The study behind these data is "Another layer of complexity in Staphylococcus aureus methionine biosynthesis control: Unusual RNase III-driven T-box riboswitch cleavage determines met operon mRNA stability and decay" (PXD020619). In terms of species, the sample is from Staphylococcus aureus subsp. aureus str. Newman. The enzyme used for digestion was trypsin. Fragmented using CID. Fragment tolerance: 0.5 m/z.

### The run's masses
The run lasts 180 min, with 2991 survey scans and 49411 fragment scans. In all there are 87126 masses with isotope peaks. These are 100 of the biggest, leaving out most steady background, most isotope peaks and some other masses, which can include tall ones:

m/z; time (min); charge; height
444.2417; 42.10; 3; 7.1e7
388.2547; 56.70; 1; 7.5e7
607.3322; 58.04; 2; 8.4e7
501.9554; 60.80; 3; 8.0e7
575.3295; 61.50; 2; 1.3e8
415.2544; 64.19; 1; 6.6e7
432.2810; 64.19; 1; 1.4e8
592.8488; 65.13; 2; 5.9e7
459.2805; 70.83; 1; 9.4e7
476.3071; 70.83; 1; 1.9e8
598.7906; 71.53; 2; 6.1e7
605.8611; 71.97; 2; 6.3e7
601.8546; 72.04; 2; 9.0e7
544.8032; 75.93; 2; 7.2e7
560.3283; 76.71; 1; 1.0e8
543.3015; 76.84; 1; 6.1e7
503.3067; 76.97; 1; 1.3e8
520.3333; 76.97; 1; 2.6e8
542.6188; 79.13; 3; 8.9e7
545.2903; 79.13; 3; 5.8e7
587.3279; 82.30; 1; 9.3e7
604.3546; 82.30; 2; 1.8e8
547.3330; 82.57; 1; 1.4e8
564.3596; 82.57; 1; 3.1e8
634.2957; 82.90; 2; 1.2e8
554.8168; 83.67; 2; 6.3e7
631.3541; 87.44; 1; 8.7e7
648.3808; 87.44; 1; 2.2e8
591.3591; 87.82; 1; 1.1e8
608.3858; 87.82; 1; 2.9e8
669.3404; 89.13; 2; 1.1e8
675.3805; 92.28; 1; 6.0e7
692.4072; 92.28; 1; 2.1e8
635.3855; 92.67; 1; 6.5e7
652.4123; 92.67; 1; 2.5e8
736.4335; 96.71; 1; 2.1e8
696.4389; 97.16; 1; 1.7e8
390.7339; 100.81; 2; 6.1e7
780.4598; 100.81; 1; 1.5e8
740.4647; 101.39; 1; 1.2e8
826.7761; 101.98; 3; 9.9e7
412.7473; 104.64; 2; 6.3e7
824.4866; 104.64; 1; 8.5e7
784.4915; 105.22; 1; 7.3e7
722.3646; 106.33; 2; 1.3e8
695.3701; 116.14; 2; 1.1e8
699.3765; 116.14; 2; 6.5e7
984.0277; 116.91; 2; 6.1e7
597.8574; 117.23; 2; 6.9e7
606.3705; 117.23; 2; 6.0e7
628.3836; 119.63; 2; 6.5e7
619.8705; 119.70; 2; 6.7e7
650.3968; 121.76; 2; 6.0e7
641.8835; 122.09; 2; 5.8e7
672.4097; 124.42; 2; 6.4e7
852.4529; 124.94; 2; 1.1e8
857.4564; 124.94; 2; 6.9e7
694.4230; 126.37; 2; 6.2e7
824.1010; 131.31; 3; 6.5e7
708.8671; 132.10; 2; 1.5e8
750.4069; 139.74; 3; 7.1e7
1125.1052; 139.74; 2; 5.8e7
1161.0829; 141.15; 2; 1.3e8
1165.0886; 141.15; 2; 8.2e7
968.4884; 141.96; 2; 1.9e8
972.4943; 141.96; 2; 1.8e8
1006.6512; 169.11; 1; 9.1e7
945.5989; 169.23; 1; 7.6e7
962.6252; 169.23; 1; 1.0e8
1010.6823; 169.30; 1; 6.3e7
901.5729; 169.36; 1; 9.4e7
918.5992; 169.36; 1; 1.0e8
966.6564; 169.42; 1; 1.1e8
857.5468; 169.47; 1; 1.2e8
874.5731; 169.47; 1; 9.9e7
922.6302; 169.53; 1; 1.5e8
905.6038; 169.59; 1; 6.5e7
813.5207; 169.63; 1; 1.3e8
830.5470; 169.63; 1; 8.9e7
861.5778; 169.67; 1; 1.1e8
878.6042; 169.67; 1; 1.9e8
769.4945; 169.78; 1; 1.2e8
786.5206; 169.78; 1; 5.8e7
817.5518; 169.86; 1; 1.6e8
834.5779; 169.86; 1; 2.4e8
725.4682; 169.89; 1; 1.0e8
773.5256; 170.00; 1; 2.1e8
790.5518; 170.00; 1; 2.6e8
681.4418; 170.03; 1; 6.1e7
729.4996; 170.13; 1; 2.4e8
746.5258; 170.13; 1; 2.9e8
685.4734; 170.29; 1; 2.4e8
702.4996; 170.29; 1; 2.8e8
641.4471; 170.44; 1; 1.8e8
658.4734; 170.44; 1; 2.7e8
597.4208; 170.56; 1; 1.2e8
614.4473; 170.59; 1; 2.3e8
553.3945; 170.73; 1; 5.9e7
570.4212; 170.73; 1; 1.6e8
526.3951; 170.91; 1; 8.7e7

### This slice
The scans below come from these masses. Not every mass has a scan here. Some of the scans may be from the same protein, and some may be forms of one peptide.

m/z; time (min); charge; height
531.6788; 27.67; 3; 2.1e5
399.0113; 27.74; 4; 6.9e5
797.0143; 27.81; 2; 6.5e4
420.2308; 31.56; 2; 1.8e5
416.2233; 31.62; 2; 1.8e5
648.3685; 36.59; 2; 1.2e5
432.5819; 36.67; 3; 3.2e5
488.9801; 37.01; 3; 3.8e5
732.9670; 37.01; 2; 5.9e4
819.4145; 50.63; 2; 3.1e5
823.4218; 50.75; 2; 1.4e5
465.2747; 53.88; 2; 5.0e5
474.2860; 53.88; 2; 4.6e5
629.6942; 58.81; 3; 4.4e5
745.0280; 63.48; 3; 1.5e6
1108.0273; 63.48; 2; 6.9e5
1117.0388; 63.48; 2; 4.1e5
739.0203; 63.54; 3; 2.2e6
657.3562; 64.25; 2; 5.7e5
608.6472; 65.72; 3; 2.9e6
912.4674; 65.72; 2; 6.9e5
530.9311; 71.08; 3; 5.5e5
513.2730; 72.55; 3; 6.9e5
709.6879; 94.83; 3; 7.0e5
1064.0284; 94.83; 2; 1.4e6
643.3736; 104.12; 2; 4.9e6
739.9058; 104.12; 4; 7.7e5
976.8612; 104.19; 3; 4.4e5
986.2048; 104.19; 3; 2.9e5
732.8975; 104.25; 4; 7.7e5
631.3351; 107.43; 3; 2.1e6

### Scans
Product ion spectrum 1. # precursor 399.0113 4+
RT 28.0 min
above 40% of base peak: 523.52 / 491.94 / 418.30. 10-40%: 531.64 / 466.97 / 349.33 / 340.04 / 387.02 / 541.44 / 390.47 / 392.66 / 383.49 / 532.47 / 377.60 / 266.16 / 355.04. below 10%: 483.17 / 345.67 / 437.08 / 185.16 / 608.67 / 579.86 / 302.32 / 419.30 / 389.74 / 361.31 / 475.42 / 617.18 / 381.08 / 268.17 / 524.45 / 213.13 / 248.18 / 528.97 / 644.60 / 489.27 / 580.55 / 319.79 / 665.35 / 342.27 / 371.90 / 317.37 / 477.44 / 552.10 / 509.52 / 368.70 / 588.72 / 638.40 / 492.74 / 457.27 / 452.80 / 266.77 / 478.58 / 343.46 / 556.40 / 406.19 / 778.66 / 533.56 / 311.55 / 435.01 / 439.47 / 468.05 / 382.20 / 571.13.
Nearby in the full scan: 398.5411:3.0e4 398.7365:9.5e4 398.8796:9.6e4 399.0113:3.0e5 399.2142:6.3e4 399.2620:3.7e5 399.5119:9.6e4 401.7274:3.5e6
First choice: KRPATAKPVLLGITK - 0.99
Source protein: DNA-directed RNA polymerase subunit beta' (rpoC, P60284)
Identified fragments:
248.18: y(2)
361.31: y(3)
418.30: y(4)
266.16: y(5)^2
437.08: y(13)^3
377.60: b(7)^2
355.04: b(10)^3
392.66: b(11)^3
483.17: b(14)^3 or y(14)-H2O^3
531.64: y(5) or b(10)^2
419.30: y(4) isotope

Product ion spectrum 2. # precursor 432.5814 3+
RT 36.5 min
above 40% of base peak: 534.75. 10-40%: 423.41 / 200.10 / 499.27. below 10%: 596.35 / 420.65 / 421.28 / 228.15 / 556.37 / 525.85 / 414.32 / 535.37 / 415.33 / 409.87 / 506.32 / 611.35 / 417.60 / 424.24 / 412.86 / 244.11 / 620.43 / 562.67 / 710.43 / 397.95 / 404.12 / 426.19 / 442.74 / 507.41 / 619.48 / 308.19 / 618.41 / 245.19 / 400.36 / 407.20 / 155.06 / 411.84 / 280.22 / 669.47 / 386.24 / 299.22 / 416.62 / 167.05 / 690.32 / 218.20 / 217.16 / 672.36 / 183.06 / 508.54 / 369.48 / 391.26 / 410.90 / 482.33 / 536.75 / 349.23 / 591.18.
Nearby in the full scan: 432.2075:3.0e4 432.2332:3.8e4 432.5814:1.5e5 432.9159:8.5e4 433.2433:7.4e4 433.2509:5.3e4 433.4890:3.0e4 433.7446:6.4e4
First choice: NIAIIAHVDHGK[Label:13C(6)15N(2)] - 0.99
Source protein: Large ribosomal subunit assembly factor BipA (bipA, A0A0H3KC48)
Identified fragments:
442.74: y(8)^2
499.27: y(9)^2
534.75: y(10)^2
228.15: b(2)
596.35: b(6)
200.10: a(2)

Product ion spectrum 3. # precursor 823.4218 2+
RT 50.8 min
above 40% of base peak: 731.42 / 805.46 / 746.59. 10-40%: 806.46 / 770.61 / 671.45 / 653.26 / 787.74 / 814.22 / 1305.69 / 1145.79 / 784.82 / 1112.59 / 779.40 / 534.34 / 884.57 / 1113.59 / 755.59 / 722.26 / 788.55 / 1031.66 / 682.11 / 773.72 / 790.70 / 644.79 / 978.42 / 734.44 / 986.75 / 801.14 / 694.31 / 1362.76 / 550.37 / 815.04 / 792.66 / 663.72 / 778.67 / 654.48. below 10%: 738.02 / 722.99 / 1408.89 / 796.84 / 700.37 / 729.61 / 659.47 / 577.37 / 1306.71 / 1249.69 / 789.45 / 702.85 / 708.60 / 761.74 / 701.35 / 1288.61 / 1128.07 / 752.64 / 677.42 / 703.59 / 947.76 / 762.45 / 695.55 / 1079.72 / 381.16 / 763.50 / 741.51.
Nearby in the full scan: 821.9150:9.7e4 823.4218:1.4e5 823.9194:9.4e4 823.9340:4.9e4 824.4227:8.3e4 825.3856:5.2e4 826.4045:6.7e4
First choice: AIGVC[Carbamidomethyl]NFNVHHLEK[Label:13C(6)15N(2)] - 0.50 / AIGVC[Carbamidomethyl]NFNVHHIEK[Label:13C(6)15N(2)] - 0.50
The I/L forms fit the peaks equally well.
Source protein: Aldo/keto reductase family protein (NWMN_0672, A0A0H3K7I4)
Identified fragments, assuming the first:
534.34: y(4)
671.45: y(5)
770.61: y(6)
884.57: y(7)
1031.66: y(8)
1145.79: y(9)
1305.69: y(10)
731.42: y(12)^2
762.45: b(7)
1112.59: b(10)
1249.69: b(11)
1362.76: b(12)
682.11: b(12)^2
746.59: b(13)^2
752.64: y(6)-H2O
734.44: a(7)
1113.59: b(10) isotope
1306.71: y(10) isotope

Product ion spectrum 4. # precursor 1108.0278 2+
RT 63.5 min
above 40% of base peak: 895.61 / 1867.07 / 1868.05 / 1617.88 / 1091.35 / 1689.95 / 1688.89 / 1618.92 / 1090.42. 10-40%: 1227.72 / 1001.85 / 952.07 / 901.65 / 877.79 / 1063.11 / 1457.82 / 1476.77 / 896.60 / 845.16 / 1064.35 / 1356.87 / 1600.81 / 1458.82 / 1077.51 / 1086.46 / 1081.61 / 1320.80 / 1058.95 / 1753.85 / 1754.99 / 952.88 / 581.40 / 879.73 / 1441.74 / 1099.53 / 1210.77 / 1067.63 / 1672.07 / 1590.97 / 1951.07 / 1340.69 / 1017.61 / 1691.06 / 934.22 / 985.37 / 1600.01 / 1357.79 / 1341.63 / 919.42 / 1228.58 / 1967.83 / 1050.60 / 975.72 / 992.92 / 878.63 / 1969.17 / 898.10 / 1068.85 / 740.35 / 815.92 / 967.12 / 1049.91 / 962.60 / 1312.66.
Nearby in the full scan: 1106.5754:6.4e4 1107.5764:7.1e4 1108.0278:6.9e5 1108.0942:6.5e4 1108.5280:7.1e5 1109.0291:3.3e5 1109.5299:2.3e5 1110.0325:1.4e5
First choice: VNVTLAC[Carbamidomethyl]TEC[Carbamidomethyl]GDRNYITTK - 0.99
Source protein: Large ribosomal subunit protein bL33C (rpmG3, A6QH94) (or a close relative)
Identified fragments:
895.61: y(7)
1067.63: y(9)
1227.72: y(10)
1356.87: y(11)
1457.82: y(12)
1617.88: y(13)
1688.89: y(14)
845.16: y(14)^2
901.65: y(15)^2
952.07: y(16)^2
1001.85: y(17)^2
1320.80: b(12)
1476.77: b(13)
1590.97: b(14)
1753.85: b(15)
1867.07: b(16)
934.22: b(16)^2
1600.81: y(13)-NH3
581.40: b(6)-NH3
1951.07: b(17)-NH3
896.60: y(7) isotope
1228.58: y(10) isotope
1357.79: y(11) isotope
1618.92: y(13) isotope
1689.95: y(14) isotope
1754.99: b(15) isotope
1868.05: b(16) isotope

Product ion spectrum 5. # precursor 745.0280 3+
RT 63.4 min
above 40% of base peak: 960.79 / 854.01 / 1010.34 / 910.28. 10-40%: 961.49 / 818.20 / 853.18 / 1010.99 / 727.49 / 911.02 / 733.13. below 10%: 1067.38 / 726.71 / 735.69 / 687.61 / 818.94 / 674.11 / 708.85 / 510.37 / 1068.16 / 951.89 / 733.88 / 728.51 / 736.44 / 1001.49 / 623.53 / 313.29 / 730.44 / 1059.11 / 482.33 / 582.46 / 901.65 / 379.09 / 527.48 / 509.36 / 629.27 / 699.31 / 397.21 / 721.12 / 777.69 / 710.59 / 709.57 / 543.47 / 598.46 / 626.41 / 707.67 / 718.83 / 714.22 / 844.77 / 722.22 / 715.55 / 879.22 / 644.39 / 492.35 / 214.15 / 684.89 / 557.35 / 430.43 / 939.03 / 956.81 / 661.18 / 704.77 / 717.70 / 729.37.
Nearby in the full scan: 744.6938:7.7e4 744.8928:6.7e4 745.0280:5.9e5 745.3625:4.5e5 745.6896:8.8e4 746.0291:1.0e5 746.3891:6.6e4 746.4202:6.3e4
Against scan 4, the neutral mass is about 18.02 Da heavier. Moved by the same mass, divided by the ion's charge: that scan's y(14)^2 to 854.01, y(15)^2 to 910.28, y(16)^2 to 960.79.
First choice: VNVTLAC[Carbamidomethyl]TEC[Carbamidomethyl]GDR[Label:13C(6)15N(4)]NYITTK[Label:13C(6)15N(2)] - 0.99
Source protein: Large ribosomal subunit protein bL33C (rpmG3, A6QH94) (or a close relative)
Identified fragments:
623.53: y(10)^2
818.20: y(13)^2
854.01: y(14)^2
910.28: y(15)^2
960.79: y(16)^2
1010.34: y(17)^2
674.11: y(17)^3
1067.38: y(18)^2
313.29: b(3)
527.48: b(5)
1001.49: y(17)-H2O^2
397.21: b(4)-NH3
509.36: b(5)-H2O
510.37: b(5)-NH3

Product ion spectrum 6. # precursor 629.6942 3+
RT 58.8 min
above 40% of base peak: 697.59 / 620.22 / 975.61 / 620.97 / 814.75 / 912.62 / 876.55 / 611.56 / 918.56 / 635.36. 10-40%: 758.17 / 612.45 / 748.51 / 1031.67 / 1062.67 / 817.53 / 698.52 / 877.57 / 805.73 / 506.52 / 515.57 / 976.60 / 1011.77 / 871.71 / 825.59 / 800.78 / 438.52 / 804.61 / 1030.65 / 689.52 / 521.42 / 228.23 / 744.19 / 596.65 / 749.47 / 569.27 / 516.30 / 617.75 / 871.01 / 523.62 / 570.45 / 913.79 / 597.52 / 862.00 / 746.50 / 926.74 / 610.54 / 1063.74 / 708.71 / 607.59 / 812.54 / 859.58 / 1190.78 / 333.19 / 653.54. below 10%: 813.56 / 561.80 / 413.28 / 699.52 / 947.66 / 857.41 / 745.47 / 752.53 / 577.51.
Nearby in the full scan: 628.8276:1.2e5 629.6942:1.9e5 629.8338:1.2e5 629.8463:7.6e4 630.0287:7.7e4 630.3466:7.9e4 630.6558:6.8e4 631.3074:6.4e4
First choice: REGYELQVSKPQVIIK - 0.99
Source protein: Large ribosomal subunit assembly factor BipA (bipA, A0A0H3KC48)
Identified fragments:
697.59: y(6)
825.59: y(7)
912.62: y(8)
1011.77: y(9)
506.52: y(9)^2
635.36: b(5)
748.51: b(6)
876.55: b(7)
975.61: b(8)
1062.67: b(9)
1190.78: b(10)
708.71: b(12)^2
758.17: b(13)^2
814.75: b(14)^2
871.01: b(15)^2
805.73: b(14)-H2O^2
698.52: y(6) isotope
749.47: b(6) isotope
877.57: b(7) isotope
913.79: y(8) isotope
976.60: b(8) isotope
1063.74: b(9) isotope

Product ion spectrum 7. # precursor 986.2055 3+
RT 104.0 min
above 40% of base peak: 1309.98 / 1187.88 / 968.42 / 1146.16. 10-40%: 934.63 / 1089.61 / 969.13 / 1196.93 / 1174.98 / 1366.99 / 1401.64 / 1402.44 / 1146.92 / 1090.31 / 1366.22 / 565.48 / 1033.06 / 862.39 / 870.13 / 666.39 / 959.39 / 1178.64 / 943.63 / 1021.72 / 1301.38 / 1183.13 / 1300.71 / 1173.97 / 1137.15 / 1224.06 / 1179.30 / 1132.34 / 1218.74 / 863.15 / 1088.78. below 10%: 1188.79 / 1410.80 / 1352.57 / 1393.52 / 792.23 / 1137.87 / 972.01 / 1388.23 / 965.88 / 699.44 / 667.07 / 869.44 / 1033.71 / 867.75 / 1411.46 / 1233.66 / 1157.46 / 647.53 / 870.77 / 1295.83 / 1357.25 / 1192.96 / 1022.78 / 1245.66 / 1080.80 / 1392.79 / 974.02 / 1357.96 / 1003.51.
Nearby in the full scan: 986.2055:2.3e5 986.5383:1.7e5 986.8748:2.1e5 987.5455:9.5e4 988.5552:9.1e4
First choice: ETIR[Label:13C(6)15N(4)]HPETDEIIIR[Label:13C(6)15N(4)]PDELITPEIAK[Label:13C(6)15N(2)] - 0.99
Source protein: DNA-directed RNA polymerase subunit beta' (rpoC, P60284)
Identified fragments:
565.48: y(5)
666.39: y(6)
1021.72: y(9)
1233.66: y(11)
870.13: y(15)^2
934.63: y(16)^2
647.53: b(5)
1218.74: b(10)
968.42: b(16)^2
1033.06: b(17)^2
1146.16: b(19)^2
1196.93: b(20)^2
1309.98: b(22)^2
1366.22: b(23)^2
1080.80: b(18)-H2O^2
1187.88: b(20)-H2O^2
1357.25: b(23)-H2O^2
1392.79: b(24)-H2O^2
1089.61: b(9) or b(18)^2
1022.78: y(9) isotope

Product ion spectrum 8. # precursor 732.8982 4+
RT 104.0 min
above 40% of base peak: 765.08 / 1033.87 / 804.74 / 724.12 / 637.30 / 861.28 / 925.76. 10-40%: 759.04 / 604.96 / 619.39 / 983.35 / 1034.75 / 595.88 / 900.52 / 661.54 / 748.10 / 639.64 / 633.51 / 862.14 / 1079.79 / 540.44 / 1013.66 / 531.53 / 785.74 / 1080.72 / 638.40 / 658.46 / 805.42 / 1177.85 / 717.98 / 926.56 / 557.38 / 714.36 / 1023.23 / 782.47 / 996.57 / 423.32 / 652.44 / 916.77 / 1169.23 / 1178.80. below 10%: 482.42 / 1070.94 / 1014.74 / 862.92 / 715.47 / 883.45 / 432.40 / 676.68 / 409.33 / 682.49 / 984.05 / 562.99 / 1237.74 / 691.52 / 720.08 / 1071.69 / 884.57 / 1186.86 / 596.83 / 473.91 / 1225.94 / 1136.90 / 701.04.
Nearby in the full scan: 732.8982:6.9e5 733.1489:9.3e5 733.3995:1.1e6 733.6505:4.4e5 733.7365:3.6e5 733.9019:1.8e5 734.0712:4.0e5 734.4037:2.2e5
First choice: ETIRHPETDEIIIRPDELITPEIAK - 0.99
Source protein: DNA-directed RNA polymerase subunit beta' (rpoC, P60284)
Identified fragments:
557.38: y(5)
658.46: y(6)
1013.66: y(9)
691.52: y(12)^2
748.10: y(13)^2
804.74: y(14)^2
861.28: y(15)^2
925.76: y(16)^2
983.35: y(17)^2
1033.87: y(18)^2
765.08: y(20)^3
637.30: b(5)
432.40: b(7)^2
604.96: b(10)^2
661.54: b(11)^2
717.98: b(12)^2
639.64: b(16)^3
1023.23: b(17)^2
1079.79: b(18)^2
1186.86: b(20)^2
996.57: y(9)-NH3
482.42: b(4)-H2O
619.39: b(5)-H2O
1177.85: b(20)-H2O^2
540.44: b(9)^2 or y(5)-NH3
638.40: b(5) isotope
1014.74: y(9) isotope

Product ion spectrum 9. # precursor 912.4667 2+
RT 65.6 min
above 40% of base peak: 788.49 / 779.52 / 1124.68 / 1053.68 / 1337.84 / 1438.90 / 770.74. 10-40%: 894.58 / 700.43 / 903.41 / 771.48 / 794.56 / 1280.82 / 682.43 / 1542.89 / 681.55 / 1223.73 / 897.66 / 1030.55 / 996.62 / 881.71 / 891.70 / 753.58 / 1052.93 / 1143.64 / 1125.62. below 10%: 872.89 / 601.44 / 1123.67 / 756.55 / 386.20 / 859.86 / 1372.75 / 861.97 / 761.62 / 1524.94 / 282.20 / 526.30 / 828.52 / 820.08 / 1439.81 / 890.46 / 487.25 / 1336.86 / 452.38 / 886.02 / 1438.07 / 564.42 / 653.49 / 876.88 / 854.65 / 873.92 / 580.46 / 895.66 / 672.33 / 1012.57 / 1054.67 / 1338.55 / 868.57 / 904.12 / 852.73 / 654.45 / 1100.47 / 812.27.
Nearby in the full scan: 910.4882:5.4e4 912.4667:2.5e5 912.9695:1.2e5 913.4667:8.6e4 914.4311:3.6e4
First choice: TFHTGGVAGSDITQGLPR[Label:13C(6)15N(4)] - 0.99
Source protein: DNA-directed RNA polymerase subunit beta' (rpoC, P60284)
Identified fragments:
282.20: y(2)
452.38: y(4)
580.46: y(5)
681.55: y(6)
794.56: y(7)
996.62: y(9)
1053.68: y(10)
1124.68: y(11)
1223.73: y(12)
1280.82: y(13)
1337.84: y(14)
1438.90: y(15)
788.49: y(16)^2
861.97: y(17)^2
386.20: b(3)
487.25: b(4)
601.44: b(6)
700.43: b(7)
771.48: b(8)
828.52: b(9)
1030.55: b(11)
1143.64: b(12)
1372.75: b(14)
1542.89: b(16)
779.52: y(16)-H2O^2
526.30: b(5)-H2O
682.43: b(7)-H2O
753.58: b(8)-H2O
897.66: b(10)-H2O
1012.57: b(11)-H2O
1524.94: b(16)-H2O
903.41: prec-H2O^2
1054.67: y(10) isotope
1439.81: y(15) isotope

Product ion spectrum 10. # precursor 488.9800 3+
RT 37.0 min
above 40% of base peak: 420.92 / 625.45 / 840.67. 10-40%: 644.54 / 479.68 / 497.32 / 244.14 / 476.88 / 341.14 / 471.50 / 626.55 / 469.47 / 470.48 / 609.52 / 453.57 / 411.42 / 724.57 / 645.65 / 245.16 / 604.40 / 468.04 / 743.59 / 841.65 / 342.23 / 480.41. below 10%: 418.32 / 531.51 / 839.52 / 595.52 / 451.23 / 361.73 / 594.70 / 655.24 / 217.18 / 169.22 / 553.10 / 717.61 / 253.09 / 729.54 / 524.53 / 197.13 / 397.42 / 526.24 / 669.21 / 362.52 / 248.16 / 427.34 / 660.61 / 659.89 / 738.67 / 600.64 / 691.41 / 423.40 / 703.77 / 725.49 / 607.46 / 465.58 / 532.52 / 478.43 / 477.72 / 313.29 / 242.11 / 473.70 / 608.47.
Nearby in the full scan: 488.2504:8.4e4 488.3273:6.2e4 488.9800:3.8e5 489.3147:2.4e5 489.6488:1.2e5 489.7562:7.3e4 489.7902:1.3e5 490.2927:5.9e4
Compared with scan 1, this peptide measures about 128.10 Da lighter. Shared peaks include that scan's y(2) and y(4). Shifted by that mass, divided by the ion's charge: that scan's b(7)^2 to 313.29 (b(6)^2 here).
First choice: RPATAKPVLLGITK - 0.99
Source protein: DNA-directed RNA polymerase subunit beta' (rpoC, P60284)
Identified fragments:
248.16: y(2)
418.32: y(4)
531.51: y(5)
644.54: y(6)
743.59: y(7)
840.67: y(8)
420.92: y(8)^2
655.24: y(13)^2
497.32: b(5)
625.45: b(6)
313.29: b(6)^2
411.42: b(8)^2
468.04: b(9)^2
524.53: b(10)^2
553.10: b(11)^2
609.52: b(12)^2
480.41: b(5)-NH3
607.46: b(6)-H2O
532.52: y(5) isotope
626.55: b(6) isotope
645.65: y(6) isotope
841.65: y(8) isotope

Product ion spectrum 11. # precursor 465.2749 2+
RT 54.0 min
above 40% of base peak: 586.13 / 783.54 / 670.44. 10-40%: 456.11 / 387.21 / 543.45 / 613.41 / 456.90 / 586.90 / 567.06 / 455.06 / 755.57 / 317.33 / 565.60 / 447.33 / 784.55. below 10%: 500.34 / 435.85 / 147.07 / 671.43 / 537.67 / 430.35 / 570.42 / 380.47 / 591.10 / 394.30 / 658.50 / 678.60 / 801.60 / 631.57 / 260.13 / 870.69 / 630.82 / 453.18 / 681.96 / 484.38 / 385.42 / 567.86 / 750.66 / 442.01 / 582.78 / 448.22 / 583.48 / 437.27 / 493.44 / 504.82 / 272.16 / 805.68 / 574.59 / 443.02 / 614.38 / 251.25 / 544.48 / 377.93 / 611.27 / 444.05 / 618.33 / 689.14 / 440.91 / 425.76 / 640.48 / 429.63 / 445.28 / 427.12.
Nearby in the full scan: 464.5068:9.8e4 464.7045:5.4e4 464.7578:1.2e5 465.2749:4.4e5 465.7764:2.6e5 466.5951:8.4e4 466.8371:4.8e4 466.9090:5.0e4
First choice: RDDLLGLK - 0.99
Source protein: DNA-directed RNA polymerase subunit beta' (rpoC, P60284)
Identified fragments:
317.33: y(3)
430.35: y(4)
543.45: y(5)
658.50: y(6)
272.16: b(2)
387.21: b(3)
500.34: b(4)
613.41: b(5)
670.44: b(6)
783.54: b(7)
640.48: y(6)-H2O
755.57: y(7)-H2O or a(7)
456.11: prec-H2O^2
544.48: y(5) isotope
614.38: b(5) isotope
671.43: b(6) isotope
784.55: b(7) isotope

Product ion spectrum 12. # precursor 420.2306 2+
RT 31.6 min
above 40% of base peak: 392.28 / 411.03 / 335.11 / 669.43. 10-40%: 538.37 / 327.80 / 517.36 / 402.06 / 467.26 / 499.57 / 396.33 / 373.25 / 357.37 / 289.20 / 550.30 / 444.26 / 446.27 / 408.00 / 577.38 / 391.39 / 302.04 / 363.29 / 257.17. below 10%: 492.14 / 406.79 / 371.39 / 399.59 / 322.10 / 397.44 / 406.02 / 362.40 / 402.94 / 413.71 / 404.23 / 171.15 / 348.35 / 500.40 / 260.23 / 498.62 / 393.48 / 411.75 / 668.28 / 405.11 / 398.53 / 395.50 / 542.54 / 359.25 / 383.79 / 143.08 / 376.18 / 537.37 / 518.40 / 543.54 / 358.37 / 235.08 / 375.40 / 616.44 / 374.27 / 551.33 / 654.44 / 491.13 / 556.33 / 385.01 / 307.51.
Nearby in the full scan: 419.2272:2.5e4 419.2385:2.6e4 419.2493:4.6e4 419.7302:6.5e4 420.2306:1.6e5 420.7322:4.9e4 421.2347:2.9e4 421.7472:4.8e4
First choice: GLMAAPSGK[Label:13C(6)15N(2)] - 0.99
Source protein: DNA-directed RNA polymerase subunit beta' (rpoC, P60284)
Identified fragments:
396.33: y(4)
467.26: y(5)
538.37: y(6)
669.43: y(7)
335.11: y(7)^2
171.15: b(2)
373.25: b(4)
444.26: b(5)
143.08: a(2)
411.03: prec-H2O^2
374.27: b(4) isotope

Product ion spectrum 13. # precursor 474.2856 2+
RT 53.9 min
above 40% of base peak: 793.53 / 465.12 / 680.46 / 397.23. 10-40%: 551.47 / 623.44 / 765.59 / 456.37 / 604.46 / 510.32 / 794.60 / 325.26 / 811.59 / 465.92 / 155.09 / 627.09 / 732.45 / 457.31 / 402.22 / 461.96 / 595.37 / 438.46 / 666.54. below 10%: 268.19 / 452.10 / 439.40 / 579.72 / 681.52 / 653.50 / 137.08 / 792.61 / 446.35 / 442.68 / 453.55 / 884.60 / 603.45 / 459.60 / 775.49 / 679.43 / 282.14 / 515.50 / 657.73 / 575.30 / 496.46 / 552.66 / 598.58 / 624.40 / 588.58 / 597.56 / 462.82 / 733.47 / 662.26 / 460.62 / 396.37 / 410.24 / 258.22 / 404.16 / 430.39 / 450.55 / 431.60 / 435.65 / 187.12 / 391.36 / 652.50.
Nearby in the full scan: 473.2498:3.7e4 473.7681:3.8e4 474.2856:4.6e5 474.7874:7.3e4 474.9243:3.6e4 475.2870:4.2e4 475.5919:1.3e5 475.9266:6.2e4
First choice: R[Label:13C(6)15N(4)]DDLLGLK[Label:13C(6)15N(2)] - 0.99
Source protein: DNA-directed RNA polymerase subunit beta' (rpoC, P60284)
Identified fragments:
155.09: y(1)
268.19: y(2)
325.26: y(3)
438.46: y(4)
551.47: y(5)
666.54: y(6)
391.36: y(7)^2
282.14: b(2)
397.23: b(3)
510.32: b(4)
623.44: b(5)
680.46: b(6)
793.53: b(7)
137.08: y(1)-H2O
775.49: b(7)-H2O
595.37: a(5)
465.12: prec-H2O^2
552.66: y(5) isotope
624.40: b(5) isotope
681.52: b(6) isotope
794.60: b(7) isotope

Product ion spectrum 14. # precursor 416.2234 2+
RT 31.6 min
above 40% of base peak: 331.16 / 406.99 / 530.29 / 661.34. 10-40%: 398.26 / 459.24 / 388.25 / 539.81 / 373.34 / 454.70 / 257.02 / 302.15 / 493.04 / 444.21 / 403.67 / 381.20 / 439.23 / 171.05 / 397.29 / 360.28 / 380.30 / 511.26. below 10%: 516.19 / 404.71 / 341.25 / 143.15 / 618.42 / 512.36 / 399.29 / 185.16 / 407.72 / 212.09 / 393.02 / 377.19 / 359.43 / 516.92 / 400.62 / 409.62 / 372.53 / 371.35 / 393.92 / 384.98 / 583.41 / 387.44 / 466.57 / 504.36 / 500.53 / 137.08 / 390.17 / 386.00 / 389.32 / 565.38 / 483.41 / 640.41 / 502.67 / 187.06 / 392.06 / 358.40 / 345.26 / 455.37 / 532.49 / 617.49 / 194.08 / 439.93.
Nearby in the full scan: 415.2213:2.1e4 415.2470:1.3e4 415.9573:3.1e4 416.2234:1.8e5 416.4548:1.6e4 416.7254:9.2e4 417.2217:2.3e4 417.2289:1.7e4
Compared with scan 12, this peptide measures about 8.01 Da lighter. Recurring here: that scan's b(2), b(4) and b(5). Moved by the same mass, divided by the ion's charge: scan 12's y(4) to 388.25, y(5) to 459.24, y(6) to 530.29, y(7) to 661.34, y(7)^2 to 331.16.
First choice: GLMAAPSGK - 0.98
Source protein: DNA-directed RNA polymerase subunit beta' (rpoC, P60284)
Identified fragments:
388.25: y(4)
459.24: y(5)
530.29: y(6)
661.34: y(7)
331.16: y(7)^2
171.05: b(2)
302.15: b(3)
373.34: b(4)
444.21: b(5)
187.06: y(2)-NH3
143.15: a(2)
406.99: prec-H2O^2
389.32: y(4) isotope

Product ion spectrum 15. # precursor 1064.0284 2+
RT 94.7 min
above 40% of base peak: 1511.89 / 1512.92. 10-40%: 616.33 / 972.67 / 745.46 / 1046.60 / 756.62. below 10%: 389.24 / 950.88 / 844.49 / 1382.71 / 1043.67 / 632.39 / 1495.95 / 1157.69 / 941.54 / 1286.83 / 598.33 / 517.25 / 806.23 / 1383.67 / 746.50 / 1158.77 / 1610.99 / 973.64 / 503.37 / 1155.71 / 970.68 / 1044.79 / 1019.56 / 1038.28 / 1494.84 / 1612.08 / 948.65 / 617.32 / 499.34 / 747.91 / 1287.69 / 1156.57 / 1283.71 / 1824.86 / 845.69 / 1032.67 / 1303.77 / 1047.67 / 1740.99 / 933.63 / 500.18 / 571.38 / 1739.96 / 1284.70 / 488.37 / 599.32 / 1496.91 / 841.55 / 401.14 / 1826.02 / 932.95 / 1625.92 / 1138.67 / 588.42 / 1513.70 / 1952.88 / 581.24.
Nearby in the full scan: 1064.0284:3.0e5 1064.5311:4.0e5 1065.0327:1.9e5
First choice: VQC[Carbamidomethyl]EVPQENAGAVIESLGAR - 0.99
Source protein: Large ribosomal subunit assembly factor BipA (bipA, A0A0H3KC48)
Identified fragments:
503.37: y(5)
632.39: y(6)
745.46: y(7)
844.49: y(8)
972.67: y(10)
1043.67: y(11)
1157.69: y(12)
1286.83: y(13)
1511.89: y(15)
756.62: y(15)^2
1610.99: y(16)
806.23: y(16)^2
1739.96: y(17)
950.88: y(18)^2
517.25: b(4)
616.33: b(5)
841.55: b(7)
970.68: b(8)
1155.71: b(10)
1283.71: b(12)
1382.71: b(13)
1495.95: b(14)
1824.86: b(17)
1494.84: y(15)-NH3
499.34: b(4)-H2O
598.33: b(5)-H2O
617.32: b(5) isotope
746.50: y(7) isotope
845.69: y(8) isotope
973.64: y(10) isotope
1044.79: y(11) isotope
1156.57: b(10) isotope
1158.77: y(12) isotope
1284.70: b(12) isotope
1287.69: y(13) isotope
1383.67: b(13) isotope
1496.91: b(14) isotope
1512.92: y(15) isotope
1612.08: y(16) isotope
1740.99: y(17) isotope
1826.02: b(17) isotope

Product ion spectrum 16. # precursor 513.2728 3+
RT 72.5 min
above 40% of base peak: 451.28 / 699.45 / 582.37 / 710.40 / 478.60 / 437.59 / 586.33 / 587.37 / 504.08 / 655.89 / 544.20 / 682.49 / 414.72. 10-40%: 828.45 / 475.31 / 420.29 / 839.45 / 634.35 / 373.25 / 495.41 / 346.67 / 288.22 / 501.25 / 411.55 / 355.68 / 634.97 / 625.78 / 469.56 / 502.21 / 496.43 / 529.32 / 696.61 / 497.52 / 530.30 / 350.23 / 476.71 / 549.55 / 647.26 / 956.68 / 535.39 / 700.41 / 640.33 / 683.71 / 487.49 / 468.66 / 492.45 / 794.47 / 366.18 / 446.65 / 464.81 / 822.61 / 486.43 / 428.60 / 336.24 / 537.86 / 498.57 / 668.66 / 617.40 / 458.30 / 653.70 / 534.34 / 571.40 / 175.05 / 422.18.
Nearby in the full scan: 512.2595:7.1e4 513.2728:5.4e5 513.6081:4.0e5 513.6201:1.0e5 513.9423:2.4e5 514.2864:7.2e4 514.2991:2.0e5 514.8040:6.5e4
First choice: KITDAGIEQMYIR - 0.99
Source protein: DNA-directed RNA polymerase subunit beta' (rpoC, P60284)
Identified fragments:
175.05: y(1)
288.22: y(2)
451.28: y(3)
582.37: y(4)
710.40: y(5)
355.68: y(5)^2
839.45: y(6)
420.29: y(6)^2
476.71: y(7)^2
458.30: b(4)
529.32: b(5)
586.33: b(6)
699.45: b(7)
350.23: b(7)^2
828.45: b(8)
414.72: b(8)^2
956.68: b(9)
478.60: b(9)^2
544.20: b(10)^2
625.78: b(11)^2
682.49: b(12)^2
535.39: b(10)-H2O^2
700.41: b(7) isotope

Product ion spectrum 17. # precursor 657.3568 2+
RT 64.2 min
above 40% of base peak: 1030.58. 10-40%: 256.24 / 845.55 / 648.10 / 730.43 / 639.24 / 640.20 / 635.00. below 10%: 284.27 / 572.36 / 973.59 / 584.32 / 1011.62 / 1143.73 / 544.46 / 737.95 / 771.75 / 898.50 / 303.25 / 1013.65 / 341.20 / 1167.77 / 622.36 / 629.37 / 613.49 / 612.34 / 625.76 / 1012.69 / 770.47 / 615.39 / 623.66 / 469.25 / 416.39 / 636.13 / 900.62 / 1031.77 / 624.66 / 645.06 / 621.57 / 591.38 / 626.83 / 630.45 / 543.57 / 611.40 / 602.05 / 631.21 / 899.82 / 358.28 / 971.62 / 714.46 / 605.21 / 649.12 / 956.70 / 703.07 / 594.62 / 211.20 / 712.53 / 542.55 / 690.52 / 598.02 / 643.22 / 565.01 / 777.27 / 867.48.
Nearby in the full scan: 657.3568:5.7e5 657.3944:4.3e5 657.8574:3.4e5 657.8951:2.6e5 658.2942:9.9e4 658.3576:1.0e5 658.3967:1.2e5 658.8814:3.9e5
First choice: [Carbamidomethyl]-LIGQDGEQIGVK - 0.85 / something else - 0.15
Source protein: Translation initiation factor IF-3 (infC, A6QHL4)
Identified fragments:
303.25: y(3)
416.39: y(4)
544.46: y(5)
730.43: y(7)
845.55: y(8)
973.59: y(9)
1030.58: y(10)
1143.73: y(11)
572.36: y(11)^2
284.27: b(2)
341.20: b(3)
469.25: b(4)
584.32: b(5)
770.47: b(7)
898.50: b(8)
1011.62: b(9)
1167.77: b(11)
1013.65: y(10)-NH3
256.24: a(2)
613.49: a(6)
1031.77: y(10) isotope

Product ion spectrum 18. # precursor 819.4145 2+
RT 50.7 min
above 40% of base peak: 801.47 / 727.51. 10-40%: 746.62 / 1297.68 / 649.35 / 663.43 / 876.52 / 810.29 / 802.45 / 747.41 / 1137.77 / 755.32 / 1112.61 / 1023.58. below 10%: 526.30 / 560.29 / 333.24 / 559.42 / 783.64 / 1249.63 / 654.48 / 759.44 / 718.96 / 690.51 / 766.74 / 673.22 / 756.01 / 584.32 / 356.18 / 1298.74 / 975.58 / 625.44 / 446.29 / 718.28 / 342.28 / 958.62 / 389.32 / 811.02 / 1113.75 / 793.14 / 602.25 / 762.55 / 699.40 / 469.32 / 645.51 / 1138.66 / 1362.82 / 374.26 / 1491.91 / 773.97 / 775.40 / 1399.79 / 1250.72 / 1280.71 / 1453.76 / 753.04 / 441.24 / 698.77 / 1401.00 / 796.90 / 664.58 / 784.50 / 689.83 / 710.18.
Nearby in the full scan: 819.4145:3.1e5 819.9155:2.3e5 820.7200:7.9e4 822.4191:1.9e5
First choice: AIGVC[Carbamidomethyl]NFNVHHLEK - 0.50 / AIGVC[Carbamidomethyl]NFNVHHIEK - 0.50
The I/L forms fit the peaks equally well.
Source protein: Aldo/keto reductase family protein (NWMN_0672, A0A0H3K7I4)
Identified fragments, assuming the first:
389.32: y(3)
526.30: y(4)
663.43: y(5)
876.52: y(7)
1023.58: y(8)
1137.77: y(9)
1297.68: y(10)
649.35: y(10)^2
1453.76: y(12)
727.51: y(12)^2
975.58: b(9)
1112.61: b(10)
1249.63: b(11)
1362.82: b(12)
1491.91: b(13)
746.62: b(13)^2
560.29: y(9)-H2O^2
1280.71: y(10)-NH3
958.62: b(9)-NH3
810.29: prec-H2O^2
664.58: y(5) isotope
1113.75: b(10) isotope
1138.66: y(9) isotope
1250.72: b(11) isotope
1298.74: y(10) isotope

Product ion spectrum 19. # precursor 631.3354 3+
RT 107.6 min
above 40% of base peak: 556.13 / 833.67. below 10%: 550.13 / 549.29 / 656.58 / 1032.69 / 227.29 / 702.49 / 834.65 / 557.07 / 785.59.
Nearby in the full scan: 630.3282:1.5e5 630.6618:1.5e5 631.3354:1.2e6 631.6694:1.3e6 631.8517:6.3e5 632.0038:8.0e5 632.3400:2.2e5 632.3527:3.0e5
First choice: LLPGSLVDIHNFTDANR[Label:13C(6)15N(4)] - 0.60 / something else - 0.40
Source protein: DNA-directed RNA polymerase subunit beta' (rpoC, P60284), if the peptide is right
Identified fragments:
549.29: y(9)^2
833.67: y(15)^2
556.13: y(15)^3
550.13: y(15)-H2O^3

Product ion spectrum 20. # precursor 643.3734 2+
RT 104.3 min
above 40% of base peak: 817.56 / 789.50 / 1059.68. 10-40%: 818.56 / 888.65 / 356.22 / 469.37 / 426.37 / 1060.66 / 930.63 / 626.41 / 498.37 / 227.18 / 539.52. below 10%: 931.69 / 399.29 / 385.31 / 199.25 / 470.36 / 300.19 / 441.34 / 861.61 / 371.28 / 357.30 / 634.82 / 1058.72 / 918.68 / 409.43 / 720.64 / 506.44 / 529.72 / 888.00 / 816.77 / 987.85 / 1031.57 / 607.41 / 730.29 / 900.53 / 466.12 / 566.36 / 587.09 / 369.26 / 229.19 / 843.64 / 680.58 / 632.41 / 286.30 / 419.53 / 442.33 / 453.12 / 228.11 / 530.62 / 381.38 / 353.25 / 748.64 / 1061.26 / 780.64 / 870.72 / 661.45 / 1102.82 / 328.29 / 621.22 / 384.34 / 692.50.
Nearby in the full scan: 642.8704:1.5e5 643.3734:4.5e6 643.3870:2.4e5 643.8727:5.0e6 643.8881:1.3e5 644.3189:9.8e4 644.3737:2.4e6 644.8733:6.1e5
First choice: IIELPITSSFR[Label:13C(6)15N(4)] - 0.99
Source protein: DNA-directed RNA polymerase subunit beta' (rpoC, P60284)
Identified fragments:
506.44: y(4)
607.41: y(5)
817.56: y(7)
409.43: y(7)^2
930.63: y(8)
1059.68: y(9)
587.09: y(10)^2
227.18: b(2)
356.22: b(3)
469.37: b(4)
566.36: b(5)
780.64: b(7)
661.45: b(6)-H2O
199.25: a(2)
328.29: a(3)
441.34: a(4)
357.30: b(3) isotope
470.36: b(4) isotope
818.56: y(7) isotope
931.69: y(8) isotope
1060.66: y(9) isotope

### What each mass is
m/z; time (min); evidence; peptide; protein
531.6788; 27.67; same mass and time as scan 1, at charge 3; KRPATAKPVLLGITK; rpoC
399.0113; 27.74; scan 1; KRPATAKPVLLGITK; rpoC
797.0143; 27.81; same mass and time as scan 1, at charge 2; KRPATAKPVLLGITK; rpoC
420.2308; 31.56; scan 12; GLMAAPSGK[Label:13C(6)15N(2)]; rpoC
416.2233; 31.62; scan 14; GLMAAPSGK; rpoC
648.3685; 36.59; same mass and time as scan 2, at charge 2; NIAIIAHVDHGK[Label:13C(6)15N(2)]; bipA
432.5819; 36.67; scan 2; NIAIIAHVDHGK[Label:13C(6)15N(2)]; bipA
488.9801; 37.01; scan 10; RPATAKPVLLGITK; rpoC
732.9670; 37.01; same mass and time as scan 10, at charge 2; RPATAKPVLLGITK; rpoC
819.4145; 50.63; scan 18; AIGVC[Carbamidomethyl]NFNVHHLEK (I or L uncertain); Aldo/keto reductase family protein (A0A0H3K7I4)
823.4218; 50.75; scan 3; AIGVC[Carbamidomethyl]NFNVHHLEK[Label:13C(6)15N(2)] (I or L uncertain); Aldo/keto reductase family protein (A0A0H3K7I4)
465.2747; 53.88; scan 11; RDDLLGLK; rpoC
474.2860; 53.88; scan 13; R[Label:13C(6)15N(4)]DDLLGLK[Label:13C(6)15N(2)]; rpoC
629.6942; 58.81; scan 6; REGYELQVSKPQVIIK; bipA
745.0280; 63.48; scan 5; VNVTLAC[Carbamidomethyl]TEC[Carbamidomethyl]GDR[Label:13C(6)15N(4)]NYITTK[Label:13C(6)15N(2)]; rpmG3 (or a close relative)
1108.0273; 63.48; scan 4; VNVTLAC[Carbamidomethyl]TEC[Carbamidomethyl]GDRNYITTK; rpmG3 (or a close relative)
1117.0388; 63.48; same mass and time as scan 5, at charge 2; VNVTLAC[Carbamidomethyl]TEC[Carbamidomethyl]GDR[Label:13C(6)15N(4)]NYITTK[Label:13C(6)15N(2)]; rpmG3 (or a close relative)
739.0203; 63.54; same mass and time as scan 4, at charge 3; VNVTLAC[Carbamidomethyl]TEC[Carbamidomethyl]GDRNYITTK; rpmG3 (or a close relative)
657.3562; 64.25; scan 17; [Carbamidomethyl]-LIGQDGEQIGVK; infC
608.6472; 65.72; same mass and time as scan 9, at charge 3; TFHTGGVAGSDITQGLPR[Label:13C(6)15N(4)]; rpoC
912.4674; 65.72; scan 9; TFHTGGVAGSDITQGLPR[Label:13C(6)15N(4)]; rpoC
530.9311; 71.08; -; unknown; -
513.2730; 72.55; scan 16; KITDAGIEQMYIR; rpoC
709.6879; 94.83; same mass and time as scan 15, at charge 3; VQC[Carbamidomethyl]EVPQENAGAVIESLGAR; bipA
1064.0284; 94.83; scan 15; VQC[Carbamidomethyl]EVPQENAGAVIESLGAR; bipA
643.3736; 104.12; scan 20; IIELPITSSFR[Label:13C(6)15N(4)]; rpoC
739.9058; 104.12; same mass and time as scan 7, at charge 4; ETIR[Label:13C(6)15N(4)]HPETDEIIIR[Label:13C(6)15N(4)]PDELITPEIAK[Label:13C(6)15N(2)]; rpoC
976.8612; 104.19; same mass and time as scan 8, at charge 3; ETIRHPETDEIIIRPDELITPEIAK; rpoC
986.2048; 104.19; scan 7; ETIR[Label:13C(6)15N(4)]HPETDEIIIR[Label:13C(6)15N(4)]PDELITPEIAK[Label:13C(6)15N(2)]; rpoC
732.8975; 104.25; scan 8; ETIRHPETDEIIIRPDELITPEIAK; rpoC
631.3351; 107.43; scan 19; LLPGSLVDIHNFTDANR[Label:13C(6)15N(4)] (uncertain); rpoC, if the peptide is right

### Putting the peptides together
- Scans 1, 7, 8, 9, 10, 11, 12, 13, 14, 16 and 20: 8 peptides of DNA-directed RNA polymerase subunit beta' (rpoC, P60284). These scans cover residues 753-772, 854-891, 942-959, 1115-1129 and 1159-1166 of its 1207 residues. Scan 19 may belong here too.
- Scans 2, 6 and 15: 3 peptides of Large ribosomal subunit assembly factor BipA (bipA, A0A0H3KC48). These scans cover residues 10-21, 378-393 and 406-425 of its 615 residues.